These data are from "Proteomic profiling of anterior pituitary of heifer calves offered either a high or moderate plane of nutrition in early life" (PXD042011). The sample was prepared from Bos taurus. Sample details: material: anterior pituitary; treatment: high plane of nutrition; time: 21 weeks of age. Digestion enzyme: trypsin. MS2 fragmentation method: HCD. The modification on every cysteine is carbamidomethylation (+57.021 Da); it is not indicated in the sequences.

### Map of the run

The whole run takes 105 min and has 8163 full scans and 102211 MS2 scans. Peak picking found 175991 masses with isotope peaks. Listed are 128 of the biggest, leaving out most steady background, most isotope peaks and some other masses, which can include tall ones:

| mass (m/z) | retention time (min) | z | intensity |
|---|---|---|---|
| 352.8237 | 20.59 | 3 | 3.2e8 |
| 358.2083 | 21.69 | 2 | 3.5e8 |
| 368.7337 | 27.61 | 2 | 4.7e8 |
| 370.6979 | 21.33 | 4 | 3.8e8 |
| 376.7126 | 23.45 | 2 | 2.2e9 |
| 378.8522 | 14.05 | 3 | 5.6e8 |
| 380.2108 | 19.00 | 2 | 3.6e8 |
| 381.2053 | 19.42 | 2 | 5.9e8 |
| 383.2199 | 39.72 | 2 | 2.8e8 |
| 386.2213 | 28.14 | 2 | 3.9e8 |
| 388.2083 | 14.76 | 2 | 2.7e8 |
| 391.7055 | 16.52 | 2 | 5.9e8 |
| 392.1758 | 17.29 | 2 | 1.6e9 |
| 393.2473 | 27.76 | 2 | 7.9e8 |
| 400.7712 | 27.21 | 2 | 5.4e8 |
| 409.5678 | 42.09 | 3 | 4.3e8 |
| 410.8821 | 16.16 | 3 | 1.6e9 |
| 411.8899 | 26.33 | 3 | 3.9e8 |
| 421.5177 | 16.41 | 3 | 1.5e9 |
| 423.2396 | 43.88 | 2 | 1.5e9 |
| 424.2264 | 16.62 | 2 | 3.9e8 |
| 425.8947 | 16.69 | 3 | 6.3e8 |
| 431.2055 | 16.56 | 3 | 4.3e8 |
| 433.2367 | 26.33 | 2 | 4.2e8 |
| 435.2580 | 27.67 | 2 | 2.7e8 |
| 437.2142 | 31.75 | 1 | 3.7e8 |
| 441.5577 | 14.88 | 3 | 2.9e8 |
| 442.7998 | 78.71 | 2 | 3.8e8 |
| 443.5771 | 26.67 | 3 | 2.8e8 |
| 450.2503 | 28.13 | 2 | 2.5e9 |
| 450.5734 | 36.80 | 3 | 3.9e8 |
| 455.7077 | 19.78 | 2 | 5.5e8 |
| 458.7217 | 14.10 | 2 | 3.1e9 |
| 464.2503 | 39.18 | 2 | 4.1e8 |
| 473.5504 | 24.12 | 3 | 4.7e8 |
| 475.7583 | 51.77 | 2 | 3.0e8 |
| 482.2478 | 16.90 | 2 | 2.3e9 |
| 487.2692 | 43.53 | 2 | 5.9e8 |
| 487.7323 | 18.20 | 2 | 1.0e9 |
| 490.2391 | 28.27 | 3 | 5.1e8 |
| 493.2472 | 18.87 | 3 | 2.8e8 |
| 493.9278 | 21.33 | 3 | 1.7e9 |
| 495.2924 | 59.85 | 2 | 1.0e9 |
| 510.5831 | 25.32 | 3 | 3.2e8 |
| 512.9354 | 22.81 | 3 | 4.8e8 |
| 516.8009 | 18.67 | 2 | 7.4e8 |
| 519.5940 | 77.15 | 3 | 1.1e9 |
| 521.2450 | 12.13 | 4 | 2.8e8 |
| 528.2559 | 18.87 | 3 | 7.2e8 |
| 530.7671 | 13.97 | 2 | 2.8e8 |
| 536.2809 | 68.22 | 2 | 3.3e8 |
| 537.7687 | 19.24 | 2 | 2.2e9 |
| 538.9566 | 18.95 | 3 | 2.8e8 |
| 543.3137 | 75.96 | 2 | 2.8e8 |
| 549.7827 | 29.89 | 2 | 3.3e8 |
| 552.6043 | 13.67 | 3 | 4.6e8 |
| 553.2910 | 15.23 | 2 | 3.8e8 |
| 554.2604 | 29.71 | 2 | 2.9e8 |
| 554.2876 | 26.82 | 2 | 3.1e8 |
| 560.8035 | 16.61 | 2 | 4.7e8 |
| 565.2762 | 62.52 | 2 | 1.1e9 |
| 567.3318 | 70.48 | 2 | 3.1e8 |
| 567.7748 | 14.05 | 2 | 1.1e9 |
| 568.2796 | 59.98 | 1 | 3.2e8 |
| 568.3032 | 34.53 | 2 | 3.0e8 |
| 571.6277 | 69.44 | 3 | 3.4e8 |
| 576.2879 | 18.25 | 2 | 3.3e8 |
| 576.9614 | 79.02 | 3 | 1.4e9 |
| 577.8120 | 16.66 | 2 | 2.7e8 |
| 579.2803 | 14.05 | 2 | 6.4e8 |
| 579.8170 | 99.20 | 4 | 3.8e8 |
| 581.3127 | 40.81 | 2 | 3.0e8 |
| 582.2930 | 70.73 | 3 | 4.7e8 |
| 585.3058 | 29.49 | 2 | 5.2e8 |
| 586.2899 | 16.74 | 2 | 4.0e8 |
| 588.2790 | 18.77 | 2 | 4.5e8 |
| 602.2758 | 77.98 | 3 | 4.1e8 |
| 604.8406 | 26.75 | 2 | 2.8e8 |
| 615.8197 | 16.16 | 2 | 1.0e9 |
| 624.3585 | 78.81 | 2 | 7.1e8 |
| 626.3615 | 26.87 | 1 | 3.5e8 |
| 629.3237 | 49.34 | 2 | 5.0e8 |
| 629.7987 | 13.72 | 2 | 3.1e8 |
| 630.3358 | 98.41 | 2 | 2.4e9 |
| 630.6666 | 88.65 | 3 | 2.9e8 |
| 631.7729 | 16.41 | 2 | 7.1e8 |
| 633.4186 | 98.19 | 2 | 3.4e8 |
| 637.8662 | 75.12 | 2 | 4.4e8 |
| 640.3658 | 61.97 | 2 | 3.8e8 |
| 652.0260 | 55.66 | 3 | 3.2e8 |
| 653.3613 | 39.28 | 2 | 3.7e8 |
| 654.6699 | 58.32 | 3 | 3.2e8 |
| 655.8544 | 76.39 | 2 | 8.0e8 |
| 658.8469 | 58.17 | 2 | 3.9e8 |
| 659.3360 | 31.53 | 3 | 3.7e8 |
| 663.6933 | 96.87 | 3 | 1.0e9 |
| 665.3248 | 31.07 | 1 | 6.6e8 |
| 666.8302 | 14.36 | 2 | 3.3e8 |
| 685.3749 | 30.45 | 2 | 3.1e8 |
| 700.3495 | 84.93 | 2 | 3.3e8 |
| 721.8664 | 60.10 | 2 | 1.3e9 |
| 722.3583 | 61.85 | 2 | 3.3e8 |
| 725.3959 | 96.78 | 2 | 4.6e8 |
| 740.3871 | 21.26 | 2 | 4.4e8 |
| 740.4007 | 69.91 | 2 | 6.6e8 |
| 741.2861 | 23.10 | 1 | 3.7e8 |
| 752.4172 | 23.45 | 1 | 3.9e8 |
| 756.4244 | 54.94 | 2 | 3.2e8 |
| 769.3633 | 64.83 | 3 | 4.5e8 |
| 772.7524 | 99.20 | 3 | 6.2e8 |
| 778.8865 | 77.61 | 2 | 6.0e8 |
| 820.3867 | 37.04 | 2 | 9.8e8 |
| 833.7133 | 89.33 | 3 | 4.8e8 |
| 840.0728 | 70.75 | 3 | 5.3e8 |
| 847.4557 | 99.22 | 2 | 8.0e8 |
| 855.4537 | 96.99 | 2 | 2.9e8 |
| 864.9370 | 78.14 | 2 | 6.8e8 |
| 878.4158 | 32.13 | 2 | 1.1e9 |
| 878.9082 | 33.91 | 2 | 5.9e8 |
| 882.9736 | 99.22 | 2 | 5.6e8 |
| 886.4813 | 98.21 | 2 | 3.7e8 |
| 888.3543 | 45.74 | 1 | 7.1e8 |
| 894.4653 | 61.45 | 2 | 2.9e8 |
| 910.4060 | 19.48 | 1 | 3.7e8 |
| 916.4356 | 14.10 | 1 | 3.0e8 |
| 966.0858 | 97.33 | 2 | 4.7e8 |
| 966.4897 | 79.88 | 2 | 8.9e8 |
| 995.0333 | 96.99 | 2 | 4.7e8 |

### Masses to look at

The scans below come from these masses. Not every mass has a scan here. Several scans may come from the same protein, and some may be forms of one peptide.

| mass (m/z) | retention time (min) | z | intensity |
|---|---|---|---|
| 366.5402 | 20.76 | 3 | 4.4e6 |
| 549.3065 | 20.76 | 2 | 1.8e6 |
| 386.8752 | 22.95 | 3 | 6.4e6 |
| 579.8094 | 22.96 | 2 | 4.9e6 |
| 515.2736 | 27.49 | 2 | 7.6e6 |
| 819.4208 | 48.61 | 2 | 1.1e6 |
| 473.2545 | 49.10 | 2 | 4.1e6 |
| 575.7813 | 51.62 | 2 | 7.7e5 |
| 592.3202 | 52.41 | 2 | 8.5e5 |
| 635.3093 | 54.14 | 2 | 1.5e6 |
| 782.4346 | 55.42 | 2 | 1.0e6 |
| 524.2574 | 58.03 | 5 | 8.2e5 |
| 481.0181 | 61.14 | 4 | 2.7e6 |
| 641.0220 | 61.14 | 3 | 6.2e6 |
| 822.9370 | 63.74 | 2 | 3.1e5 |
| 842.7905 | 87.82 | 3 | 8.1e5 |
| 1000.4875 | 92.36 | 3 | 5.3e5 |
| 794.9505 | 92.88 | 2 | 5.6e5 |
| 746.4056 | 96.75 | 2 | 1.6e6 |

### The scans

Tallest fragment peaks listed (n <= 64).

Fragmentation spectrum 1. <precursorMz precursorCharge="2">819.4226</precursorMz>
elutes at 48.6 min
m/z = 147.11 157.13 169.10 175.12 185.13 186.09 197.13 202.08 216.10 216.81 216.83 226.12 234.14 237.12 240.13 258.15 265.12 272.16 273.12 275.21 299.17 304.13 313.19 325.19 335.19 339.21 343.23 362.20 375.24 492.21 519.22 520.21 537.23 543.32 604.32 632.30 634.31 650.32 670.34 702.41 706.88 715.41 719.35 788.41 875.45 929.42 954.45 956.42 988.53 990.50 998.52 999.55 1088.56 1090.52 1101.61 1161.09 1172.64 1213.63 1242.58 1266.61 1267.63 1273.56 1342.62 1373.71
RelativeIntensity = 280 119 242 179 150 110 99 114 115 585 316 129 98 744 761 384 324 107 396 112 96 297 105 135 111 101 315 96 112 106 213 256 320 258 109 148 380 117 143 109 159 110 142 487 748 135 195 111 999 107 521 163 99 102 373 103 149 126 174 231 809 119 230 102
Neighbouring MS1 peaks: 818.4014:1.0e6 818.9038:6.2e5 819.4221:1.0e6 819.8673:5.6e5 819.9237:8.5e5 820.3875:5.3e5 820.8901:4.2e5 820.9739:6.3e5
Match: TYSNAIISPNLETSK, probability 99%
Source protein: KIAA0319 (KIAA0319, A0A3Q1MSJ1)
Fragment ions: y1 at 147.11, y2 at 234.14, a2 at 237.12, b2 at 265.12, internal SNA at 273.12, internal NAI at 299.17, internal PNL at 325.19, y3 at 335.19, b5-H2O at 519.22, b5-NH3 at 520.21, b5 at 537.23, b6-H2O at 632.30, b6 at 650.32, y7 at 788.41, y8 at 875.45, y9 at 988.53, y10 at 1101.61, y11 at 1172.64, y13 at 1373.71

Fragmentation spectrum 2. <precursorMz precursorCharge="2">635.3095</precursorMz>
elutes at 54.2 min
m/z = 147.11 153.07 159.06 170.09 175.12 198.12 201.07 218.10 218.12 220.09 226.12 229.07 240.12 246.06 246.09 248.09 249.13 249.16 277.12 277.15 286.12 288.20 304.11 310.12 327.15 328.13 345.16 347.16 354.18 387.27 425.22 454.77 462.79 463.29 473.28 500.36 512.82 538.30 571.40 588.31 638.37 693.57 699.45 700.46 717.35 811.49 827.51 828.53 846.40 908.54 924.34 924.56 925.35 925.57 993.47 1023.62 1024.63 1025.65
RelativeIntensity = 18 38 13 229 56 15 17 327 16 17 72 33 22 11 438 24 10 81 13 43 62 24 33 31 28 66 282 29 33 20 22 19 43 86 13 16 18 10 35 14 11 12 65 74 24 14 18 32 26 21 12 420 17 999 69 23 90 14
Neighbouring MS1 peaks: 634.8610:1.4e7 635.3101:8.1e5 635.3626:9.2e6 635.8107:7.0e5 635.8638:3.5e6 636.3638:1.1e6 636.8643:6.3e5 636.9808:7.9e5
Match: YLFEEDNLAR, probability 90%
Source protein: Matrilin-2 (MATN2, A5D7D5)
Fragment ions: y1 at 175.12, a2 at 249.16, b2 at 277.15, y4 at 473.28, y5 at 588.31, y6 at 717.35, y7 at 846.40, y8 at 993.47
Likely interfering peptide: NMVPQQALVIR/2 at m/z 634.86, with b2 at 246.09, y2 at 288.20, b3 at 345.16, y3 at 387.27, y4 at 500.36, y5 at 571.40, y6 at 699.45, y7 at 827.51, y8 at 924.56

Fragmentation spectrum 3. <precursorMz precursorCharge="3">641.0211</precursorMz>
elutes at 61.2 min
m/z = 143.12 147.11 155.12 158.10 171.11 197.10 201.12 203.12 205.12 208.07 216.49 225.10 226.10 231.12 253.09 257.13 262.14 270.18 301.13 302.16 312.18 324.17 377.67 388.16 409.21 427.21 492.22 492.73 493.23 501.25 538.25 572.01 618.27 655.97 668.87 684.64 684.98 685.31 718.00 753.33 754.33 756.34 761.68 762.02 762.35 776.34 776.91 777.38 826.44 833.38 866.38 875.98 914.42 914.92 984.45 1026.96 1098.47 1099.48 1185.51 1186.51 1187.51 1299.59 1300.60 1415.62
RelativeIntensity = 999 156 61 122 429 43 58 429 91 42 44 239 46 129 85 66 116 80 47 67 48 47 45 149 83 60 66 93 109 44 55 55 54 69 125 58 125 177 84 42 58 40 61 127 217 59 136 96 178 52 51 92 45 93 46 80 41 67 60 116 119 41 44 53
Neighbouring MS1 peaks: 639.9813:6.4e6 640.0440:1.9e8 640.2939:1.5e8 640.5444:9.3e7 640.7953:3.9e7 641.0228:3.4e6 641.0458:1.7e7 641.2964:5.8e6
Match: GLVVTDLRAEDVVLEHR, probability 90%
Source protein: Chitinase domain-containing protein 1 (CHID1, Q5EAB4)
Fragment ions: a2 at 143.12, b2 at 171.11, b3 at 270.18, y2 at 312.18, y11^2+ at 668.87, y13^2+ at 776.91, y14^2+ at 826.44, y15^2+ at 875.98

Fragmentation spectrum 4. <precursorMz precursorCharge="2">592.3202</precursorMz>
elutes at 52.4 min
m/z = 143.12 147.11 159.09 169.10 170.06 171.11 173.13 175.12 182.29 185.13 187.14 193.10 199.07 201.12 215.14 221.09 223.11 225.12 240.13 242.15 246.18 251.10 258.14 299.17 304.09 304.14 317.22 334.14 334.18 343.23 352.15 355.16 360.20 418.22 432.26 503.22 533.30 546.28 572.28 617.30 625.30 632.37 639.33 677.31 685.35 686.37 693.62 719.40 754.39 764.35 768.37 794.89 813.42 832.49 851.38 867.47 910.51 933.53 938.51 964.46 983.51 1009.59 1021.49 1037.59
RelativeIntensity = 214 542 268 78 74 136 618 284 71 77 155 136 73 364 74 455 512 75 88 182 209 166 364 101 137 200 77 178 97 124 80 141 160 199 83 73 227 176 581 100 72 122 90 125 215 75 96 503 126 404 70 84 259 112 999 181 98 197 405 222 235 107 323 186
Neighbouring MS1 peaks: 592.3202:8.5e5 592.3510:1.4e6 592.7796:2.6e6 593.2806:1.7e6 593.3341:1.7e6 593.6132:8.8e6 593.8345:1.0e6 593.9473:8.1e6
Match: SYTISVTSLGR, probability 99%
Source protein: Alpha-galactosidase (GLA, E1B725)
Fragment ions: y1 at 175.12, a2 at 223.11, b2 at 251.10, b3-H2O at 334.14, b3 at 352.15, y7^2+ at 360.20, y4 at 432.26, y5 at 533.30, y6 at 632.37, y7 at 719.40, y8 at 832.49, y9 at 933.53
Likely interfering peptide: YGLSSMQGWR/2 at m/z 592.78, with b2 at 221.09, y3 at 418.22, y4 at 546.28, y6 at 764.35, y7 at 851.38, y8 at 964.46, y9 at 1021.49

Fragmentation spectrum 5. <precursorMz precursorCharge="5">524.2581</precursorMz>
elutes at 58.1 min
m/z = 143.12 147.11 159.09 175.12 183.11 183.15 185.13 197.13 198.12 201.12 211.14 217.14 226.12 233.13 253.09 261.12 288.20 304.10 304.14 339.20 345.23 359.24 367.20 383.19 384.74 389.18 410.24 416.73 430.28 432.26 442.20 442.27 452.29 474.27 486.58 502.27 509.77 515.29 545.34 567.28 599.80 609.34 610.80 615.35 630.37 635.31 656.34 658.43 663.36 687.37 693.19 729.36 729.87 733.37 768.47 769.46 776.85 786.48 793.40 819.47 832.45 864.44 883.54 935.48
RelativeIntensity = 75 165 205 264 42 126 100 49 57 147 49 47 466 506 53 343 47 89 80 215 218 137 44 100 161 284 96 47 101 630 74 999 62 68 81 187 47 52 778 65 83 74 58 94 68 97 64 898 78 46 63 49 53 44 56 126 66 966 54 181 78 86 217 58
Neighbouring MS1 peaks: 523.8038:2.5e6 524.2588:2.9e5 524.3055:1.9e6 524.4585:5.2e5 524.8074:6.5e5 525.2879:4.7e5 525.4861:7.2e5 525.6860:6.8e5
Match: DHRPQVVWDSQAAEHFFEYKK, probability 90%
Source protein: Chitinase domain-containing protein 1 (CHID1, Q5EAB4)
Fragment ions: y1 at 147.11, immonium W at 159.09, b2 at 253.09, b6^2+ at 367.20, b7^2+ at 416.73, b8^2+ at 509.77, b9^2+ at 567.28, y9^2+ at 599.80, b10^2+ at 610.80, y10^2+ at 635.31, b6 at 733.37, b7 at 832.45
Likely interfering peptide: YPQLLSGIR/2 at m/z 523.80, with y1 at 175.12, b2 at 261.12, y2 at 288.20, y3 at 345.23, b3 at 389.18, y4 at 432.26, y5 at 545.34, b5 at 615.35, y6 at 658.43, y7 at 786.48, y8 at 883.54

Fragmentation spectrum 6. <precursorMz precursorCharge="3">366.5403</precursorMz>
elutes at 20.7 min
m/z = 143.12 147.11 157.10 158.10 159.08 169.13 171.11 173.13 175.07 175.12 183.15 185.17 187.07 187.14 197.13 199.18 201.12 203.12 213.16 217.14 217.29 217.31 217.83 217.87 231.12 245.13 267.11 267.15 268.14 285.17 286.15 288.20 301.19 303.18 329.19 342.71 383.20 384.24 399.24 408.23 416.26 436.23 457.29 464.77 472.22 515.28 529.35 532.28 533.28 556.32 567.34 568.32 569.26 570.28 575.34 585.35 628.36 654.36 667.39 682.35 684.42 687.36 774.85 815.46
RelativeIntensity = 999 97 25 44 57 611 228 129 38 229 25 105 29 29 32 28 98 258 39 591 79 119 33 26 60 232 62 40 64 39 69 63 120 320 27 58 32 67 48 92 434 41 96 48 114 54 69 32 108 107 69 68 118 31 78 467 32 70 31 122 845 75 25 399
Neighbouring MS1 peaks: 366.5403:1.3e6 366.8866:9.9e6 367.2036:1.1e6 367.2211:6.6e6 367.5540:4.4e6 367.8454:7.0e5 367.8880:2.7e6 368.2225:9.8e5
Match: DAREPIIGAR, probability 99%
Source protein: Chitinase domain-containing protein 1 (CHID1, Q5EAB4)
Fragment ions: a2 at 159.08, y1 at 175.12, b2 at 187.07, y3-H2O at 285.17, y3-NH3 at 286.15, y3 at 303.18, y4-NH3 at 399.24, y4 at 416.26, b4 at 472.22, y5 at 529.35, b5 at 569.26, a6 at 654.36, b6 at 682.35

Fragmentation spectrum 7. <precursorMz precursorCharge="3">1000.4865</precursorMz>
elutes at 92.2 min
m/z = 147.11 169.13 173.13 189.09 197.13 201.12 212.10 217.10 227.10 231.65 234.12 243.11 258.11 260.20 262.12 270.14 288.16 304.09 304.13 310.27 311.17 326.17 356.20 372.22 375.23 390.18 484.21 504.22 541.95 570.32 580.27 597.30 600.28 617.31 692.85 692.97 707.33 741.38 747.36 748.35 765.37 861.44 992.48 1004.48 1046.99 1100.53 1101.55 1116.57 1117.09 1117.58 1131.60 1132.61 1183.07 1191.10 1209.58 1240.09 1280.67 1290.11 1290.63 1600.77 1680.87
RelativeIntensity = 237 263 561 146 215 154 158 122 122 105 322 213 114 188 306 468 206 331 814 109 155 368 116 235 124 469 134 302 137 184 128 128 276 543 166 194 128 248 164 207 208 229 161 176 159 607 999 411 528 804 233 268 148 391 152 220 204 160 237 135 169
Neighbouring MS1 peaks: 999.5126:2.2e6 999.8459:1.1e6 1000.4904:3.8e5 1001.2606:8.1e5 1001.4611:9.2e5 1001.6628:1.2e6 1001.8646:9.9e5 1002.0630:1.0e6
Match: TSVMTLDETEELPREYLEANWTLEK via the M+2 peak, probability 90%
Source protein: Nuclear pore complex protein (NUP107, E1BDU0)
Fragment ions: y1 at 147.11, b2 at 189.09, b3-H2O at 270.14, b3 at 288.16, b7 at 748.35, y7 at 861.44, b17^2+ at 1004.48, y19^2+ at 1183.07, y21^2+ at 1290.11

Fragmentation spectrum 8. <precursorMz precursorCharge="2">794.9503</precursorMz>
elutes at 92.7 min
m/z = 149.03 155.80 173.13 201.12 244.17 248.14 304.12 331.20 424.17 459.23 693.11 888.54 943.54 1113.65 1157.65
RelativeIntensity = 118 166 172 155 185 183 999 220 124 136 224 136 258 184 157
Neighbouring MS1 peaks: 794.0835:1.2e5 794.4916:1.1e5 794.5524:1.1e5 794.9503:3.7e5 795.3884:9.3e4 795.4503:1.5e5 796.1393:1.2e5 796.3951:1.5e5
Match: QFVTGIIDSLAISPK, probability 90%
Source protein: Matrilin-2 (MATN2, A5D7D5)
Fragment ions: y2 at 244.17, a2 at 248.14, y3 at 331.20, b4-NH3 at 459.23, y9 at 943.54, y11 at 1113.65

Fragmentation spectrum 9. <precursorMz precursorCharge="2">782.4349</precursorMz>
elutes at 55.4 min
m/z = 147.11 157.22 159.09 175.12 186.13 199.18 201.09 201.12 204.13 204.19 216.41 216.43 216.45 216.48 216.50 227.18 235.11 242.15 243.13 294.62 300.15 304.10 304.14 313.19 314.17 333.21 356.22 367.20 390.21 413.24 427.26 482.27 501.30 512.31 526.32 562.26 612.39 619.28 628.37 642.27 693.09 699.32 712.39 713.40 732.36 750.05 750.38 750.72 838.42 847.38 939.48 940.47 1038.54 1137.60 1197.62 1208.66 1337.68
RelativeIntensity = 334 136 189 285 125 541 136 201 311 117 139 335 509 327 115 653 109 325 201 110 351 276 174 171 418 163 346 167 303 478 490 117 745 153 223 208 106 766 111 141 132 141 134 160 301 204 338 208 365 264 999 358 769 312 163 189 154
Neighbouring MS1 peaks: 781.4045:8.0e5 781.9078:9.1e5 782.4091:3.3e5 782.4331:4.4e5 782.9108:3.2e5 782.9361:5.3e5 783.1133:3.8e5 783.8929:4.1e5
Match: ILEAVVTSSYPASVK, probability 99%
Source protein: Ubiquitin specific peptidase 35 (USP35, A0AAA9SJC0)
Fragment ions: y1 at 147.11, a2 at 199.18, b2 at 227.18, internal EAV at 300.15, internal LEA at 314.17, y3 at 333.21, b3 at 356.22, y7-H2O^2+ at 367.20, internal LEAV at 413.24, b4 at 427.26, y5 at 501.30, b5 at 526.32, y8 at 838.42, y9 at 939.48, y10 at 1038.54, y11 at 1137.60, y12 at 1208.66, y13 at 1337.68

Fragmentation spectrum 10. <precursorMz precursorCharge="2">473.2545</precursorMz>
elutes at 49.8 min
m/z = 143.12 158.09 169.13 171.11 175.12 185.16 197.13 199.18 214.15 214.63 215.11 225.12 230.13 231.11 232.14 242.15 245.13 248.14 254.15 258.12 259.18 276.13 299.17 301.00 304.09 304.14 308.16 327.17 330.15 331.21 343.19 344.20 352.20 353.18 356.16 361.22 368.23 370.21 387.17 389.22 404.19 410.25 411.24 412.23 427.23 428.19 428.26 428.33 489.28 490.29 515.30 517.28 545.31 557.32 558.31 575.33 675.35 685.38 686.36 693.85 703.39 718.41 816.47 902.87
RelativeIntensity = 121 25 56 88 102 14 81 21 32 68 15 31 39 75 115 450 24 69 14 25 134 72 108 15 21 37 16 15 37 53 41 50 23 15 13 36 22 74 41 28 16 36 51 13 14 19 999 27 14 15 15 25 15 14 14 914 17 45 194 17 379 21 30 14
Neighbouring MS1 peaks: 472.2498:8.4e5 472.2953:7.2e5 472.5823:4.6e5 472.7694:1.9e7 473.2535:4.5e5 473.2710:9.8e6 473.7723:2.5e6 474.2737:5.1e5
Match: GLAGAMGRGR, probability 60%
Source protein: RNA-binding protein 33 (RBM33, E1BNF0), if the peptide is right
Fragment ions: a2 at 143.12, y1-NH3 at 158.09, b2 at 171.11, y1 at 175.12, a3 at 214.15, y2-NH3 at 215.11, y2 at 232.14, b3 at 242.15, b4 at 299.17, b5-H2O at 352.20, b5 at 370.21

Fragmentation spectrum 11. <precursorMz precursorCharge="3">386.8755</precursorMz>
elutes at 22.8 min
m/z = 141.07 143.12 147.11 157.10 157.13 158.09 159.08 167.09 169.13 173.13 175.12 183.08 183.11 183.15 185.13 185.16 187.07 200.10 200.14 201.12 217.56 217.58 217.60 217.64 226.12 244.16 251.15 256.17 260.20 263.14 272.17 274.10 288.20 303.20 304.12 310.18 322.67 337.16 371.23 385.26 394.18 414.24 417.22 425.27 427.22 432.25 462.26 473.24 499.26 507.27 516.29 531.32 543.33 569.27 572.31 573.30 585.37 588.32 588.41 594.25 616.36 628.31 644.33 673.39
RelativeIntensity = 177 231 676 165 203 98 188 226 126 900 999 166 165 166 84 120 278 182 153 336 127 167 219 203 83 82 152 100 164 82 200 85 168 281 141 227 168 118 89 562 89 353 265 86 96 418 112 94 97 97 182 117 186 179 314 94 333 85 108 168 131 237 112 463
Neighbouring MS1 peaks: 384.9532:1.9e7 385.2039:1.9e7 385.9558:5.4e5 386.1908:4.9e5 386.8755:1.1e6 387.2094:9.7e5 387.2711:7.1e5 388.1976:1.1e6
Match: NLRDEVEGVK, probability 99%
Source protein: Vesicle-associated membrane protein 8 (VAMP8, Q3T0Y8)
Fragment ions: y1 at 147.11, a2 at 200.14, y3 at 303.20, y4-H2O at 414.24, y4 at 432.25, b4 at 499.26, y5 at 531.32, b5 at 628.31

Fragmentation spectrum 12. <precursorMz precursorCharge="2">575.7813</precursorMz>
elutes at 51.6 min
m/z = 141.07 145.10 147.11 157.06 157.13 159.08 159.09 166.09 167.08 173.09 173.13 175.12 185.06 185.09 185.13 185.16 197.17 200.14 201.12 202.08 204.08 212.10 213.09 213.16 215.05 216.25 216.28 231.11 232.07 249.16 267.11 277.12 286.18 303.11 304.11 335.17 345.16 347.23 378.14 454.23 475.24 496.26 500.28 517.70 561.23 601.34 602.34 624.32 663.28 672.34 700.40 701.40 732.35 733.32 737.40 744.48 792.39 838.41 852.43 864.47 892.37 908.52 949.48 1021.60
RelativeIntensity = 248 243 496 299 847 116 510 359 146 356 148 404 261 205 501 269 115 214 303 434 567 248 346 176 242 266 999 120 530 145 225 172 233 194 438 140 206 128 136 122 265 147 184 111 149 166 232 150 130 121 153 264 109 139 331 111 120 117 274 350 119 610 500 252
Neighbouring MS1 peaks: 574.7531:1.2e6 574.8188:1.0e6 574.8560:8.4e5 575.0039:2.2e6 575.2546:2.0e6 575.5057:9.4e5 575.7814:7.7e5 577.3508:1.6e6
Match: SNPDIQAFMK, probability 99%
Source protein: Beta-hexosaminidase subunit alpha (HEXA, Q0V8R6)
Fragment ions: y1 at 147.11, b2-NH3 at 185.06, b2 at 202.08, y8^2+ at 475.24, y4 at 496.26, y5 at 624.32, y6 at 737.40, y7 at 852.43, y8 at 949.48

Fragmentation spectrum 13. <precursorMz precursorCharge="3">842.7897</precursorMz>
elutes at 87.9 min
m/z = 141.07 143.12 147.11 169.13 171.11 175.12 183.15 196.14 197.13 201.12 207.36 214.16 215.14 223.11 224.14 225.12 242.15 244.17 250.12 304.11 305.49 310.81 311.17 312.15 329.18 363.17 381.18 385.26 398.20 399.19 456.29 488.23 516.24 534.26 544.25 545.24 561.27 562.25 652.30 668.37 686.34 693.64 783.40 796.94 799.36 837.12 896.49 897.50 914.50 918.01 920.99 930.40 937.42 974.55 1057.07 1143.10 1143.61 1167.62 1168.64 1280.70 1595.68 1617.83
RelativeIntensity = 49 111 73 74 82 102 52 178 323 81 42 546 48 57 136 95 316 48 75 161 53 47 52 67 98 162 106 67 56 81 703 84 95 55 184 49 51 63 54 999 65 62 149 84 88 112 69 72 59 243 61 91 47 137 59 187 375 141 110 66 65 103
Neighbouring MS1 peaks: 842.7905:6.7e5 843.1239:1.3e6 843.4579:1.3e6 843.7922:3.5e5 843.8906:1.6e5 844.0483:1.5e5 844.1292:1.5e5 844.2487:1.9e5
Match: QLSSYIGSVRPLVTELDPDAPIR, probability 90%
Source protein: Nuclear pore complex protein (NUP107, E1BDU0)
Fragment ions: internal IG-CO at 143.12, internal IG at 171.11, y1 at 175.12, internal LS at 201.12, a2 at 214.16, b2-H2O at 224.14, b2-NH3 at 225.12, b2 at 242.15, b3-H2O at 311.17, b3-NH3 at 312.15, b3 at 329.18, internal PDAP at 381.18, y3 at 385.26, b4-H2O at 398.20, b4-NH3 at 399.19, y4 at 456.29, b5-H2O at 561.27, b5-NH3 at 562.25, y6 at 668.37, y7 at 783.40, parent-NH3^3+ at 837.12, y8 at 896.49, y8 isotope at 897.50, y17^2+ at 918.01, b17-H2O^2+ at 920.99, y18^2+ at 974.55, y21^2+ at 1143.10, y21^2+ isotope at 1143.61, b22-H2O^2+ at 1167.62

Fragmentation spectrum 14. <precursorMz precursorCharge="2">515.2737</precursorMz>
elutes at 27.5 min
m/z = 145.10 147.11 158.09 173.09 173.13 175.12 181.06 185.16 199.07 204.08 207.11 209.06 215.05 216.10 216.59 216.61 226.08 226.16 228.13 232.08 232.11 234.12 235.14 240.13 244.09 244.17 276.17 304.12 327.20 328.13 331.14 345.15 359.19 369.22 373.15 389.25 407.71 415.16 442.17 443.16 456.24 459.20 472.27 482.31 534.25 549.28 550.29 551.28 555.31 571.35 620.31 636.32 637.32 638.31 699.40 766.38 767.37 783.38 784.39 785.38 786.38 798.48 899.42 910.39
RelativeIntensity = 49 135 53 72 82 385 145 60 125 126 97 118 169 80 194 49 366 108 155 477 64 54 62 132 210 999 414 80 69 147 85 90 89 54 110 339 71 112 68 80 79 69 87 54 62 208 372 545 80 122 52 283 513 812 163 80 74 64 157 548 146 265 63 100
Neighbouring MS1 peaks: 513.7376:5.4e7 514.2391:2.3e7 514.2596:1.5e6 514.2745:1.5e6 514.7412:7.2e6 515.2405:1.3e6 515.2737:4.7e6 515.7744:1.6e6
Match: ACVQVLDPK, probability 99%
Source protein: Chitinase domain-containing protein 1 (CHID1, Q5EAB4)
Fragment ions: y1 at 147.11, a2 at 204.08, y2-H2O at 226.16, b2 at 232.08, y2 at 244.17, internal VQV at 327.20, b3 at 331.14, y3 at 359.19, b4-NH3 at 442.17, internal QVLD at 456.24, b4 at 459.20, y4 at 472.27, y5 at 571.35, y6 at 699.40, b7 at 786.38, y7 at 798.48
Likely interfering peptide: ENFSCLTR/2 at m/z 513.74, with y1 at 175.12, b2 at 244.09, y2 at 276.17, y3 at 389.25, y4 at 549.28, y5 at 636.32, y6 at 783.38

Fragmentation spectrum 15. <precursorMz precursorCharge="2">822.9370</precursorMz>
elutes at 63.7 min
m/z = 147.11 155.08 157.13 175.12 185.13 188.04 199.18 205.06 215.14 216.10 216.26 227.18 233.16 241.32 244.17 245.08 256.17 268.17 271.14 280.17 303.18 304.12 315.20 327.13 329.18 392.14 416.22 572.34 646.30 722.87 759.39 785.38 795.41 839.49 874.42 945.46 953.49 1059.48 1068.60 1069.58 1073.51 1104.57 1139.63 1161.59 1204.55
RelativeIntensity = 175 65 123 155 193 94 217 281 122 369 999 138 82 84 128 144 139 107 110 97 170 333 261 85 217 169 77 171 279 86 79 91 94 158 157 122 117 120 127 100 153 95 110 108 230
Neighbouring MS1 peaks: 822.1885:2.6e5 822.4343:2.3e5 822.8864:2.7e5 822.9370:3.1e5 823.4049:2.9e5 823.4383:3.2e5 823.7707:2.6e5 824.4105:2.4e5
Match: EDFIATQGPLPNTLK via the M+1 peak, probability 90%
Source protein: Receptor-type tyrosine-protein phosphatase eta (PTPRJ, A0A3Q1M6K1)
Fragment ions: y1 at 147.11, b2 at 245.08, b3 at 392.14, y5 at 572.34, y8 at 839.49, y10 at 1068.60, y11 at 1139.63

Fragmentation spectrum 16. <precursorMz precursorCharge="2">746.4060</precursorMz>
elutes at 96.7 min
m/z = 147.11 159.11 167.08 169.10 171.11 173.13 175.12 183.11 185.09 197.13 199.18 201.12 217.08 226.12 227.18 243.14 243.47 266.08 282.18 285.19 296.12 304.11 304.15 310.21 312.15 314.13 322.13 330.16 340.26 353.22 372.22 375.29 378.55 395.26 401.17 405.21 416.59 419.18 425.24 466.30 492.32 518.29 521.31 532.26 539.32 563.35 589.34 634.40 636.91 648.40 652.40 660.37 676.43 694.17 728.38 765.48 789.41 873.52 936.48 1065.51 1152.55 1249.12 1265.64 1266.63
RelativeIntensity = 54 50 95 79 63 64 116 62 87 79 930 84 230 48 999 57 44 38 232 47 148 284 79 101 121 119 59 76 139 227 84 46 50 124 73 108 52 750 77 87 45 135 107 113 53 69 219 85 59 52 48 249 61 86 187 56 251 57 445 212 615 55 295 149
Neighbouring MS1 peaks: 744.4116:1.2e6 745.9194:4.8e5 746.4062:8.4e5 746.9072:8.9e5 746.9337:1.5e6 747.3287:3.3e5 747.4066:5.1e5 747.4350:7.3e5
Match: LLLSEFEAALTER, probability 99%
Source protein: CCDC127 protein (CCDC127, A4FUC7)
Fragment ions: internal LS-CO at 173.13, y1 at 175.12, internal LS-H2O at 183.11, a2 at 199.18, internal LS at 201.12, internal SE at 217.08, b2 at 227.18, internal LSE-H2O at 312.15, internal LSE at 330.16, b3 at 340.26, y3 at 405.21, y4 at 518.29, y5 at 589.34, y6 at 660.37, y7 at 789.41, y8 at 936.48, y9 at 1065.51, y10 at 1152.55, y11 at 1265.64
Likely interfering peptide: LLPALASVPVLPSES/2 at m/z 746.93, with y3 at 322.13, b4 at 395.26, y4 at 419.18, y5 at 532.26, y7 at 728.38, b8 at 765.48

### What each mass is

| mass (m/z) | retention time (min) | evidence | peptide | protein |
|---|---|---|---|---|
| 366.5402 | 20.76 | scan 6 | DAREPIIGAR | CHID1 |
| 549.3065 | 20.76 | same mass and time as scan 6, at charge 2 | DAREPIIGAR | CHID1 |
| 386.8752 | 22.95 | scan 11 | NLRDEVEGVK | VAMP8 |
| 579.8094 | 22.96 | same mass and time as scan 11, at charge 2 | NLRDEVEGVK | VAMP8 |
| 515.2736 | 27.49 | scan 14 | ACVQVLDPK | CHID1 |
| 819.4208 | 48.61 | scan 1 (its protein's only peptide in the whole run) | TYSNAIISPNLETSK | KIAA0319 (A0A3Q1MSJ1) (rests on one peptide) |
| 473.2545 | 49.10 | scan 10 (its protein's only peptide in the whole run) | GLAGAMGRGR (uncertain) | RBM33, if the peptide is right (rests on one peptide) |
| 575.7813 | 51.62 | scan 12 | SNPDIQAFMK | HEXA |
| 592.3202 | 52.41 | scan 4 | SYTISVTSLGR | GLA |
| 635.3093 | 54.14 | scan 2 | YLFEEDNLAR | MATN2 |
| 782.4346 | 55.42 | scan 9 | ILEAVVTSSYPASVK | USP35 |
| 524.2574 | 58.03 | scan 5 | DHRPQVVWDSQAAEHFFEYKK | CHID1 |
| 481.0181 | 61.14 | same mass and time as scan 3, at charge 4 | GLVVTDLRAEDVVLEHR | CHID1 |
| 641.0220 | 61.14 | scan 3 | GLVVTDLRAEDVVLEHR | CHID1 |
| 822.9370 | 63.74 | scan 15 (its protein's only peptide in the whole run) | EDFIATQGPLPNTLK via the M+1 peak | PTPRJ (rests on one peptide) |
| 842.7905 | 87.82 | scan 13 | QLSSYIGSVRPLVTELDPDAPIR | NUP107 |
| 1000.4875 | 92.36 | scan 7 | TSVMTLDETEELPREYLEANWTLEK via the M+2 peak | NUP107 |
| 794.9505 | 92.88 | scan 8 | QFVTGIIDSLAISPK | MATN2 |
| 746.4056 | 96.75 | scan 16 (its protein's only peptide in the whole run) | LLLSEFEAALTER | CCDC127 (rests on one peptide) |

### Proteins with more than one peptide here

- Scans 2 and 8: 2 peptides of Matrilin-2 (MATN2, A5D7D5). These scans cover residues 678-692 and 886-895 of its 958 residues.
- Scans 3, 5, 6 and 14: 4 peptides of Chitinase domain-containing protein 1 (CHID1, Q5EAB4). These scans cover residues 49-65, 280-288, 311-320 and 327-347 of its 393 residues.
- Scans 7 and 13: 2 peptides of Nuclear pore complex protein (NUP107, E1BDU0). These scans cover residues 308-330 and 467-491 of its 925 residues.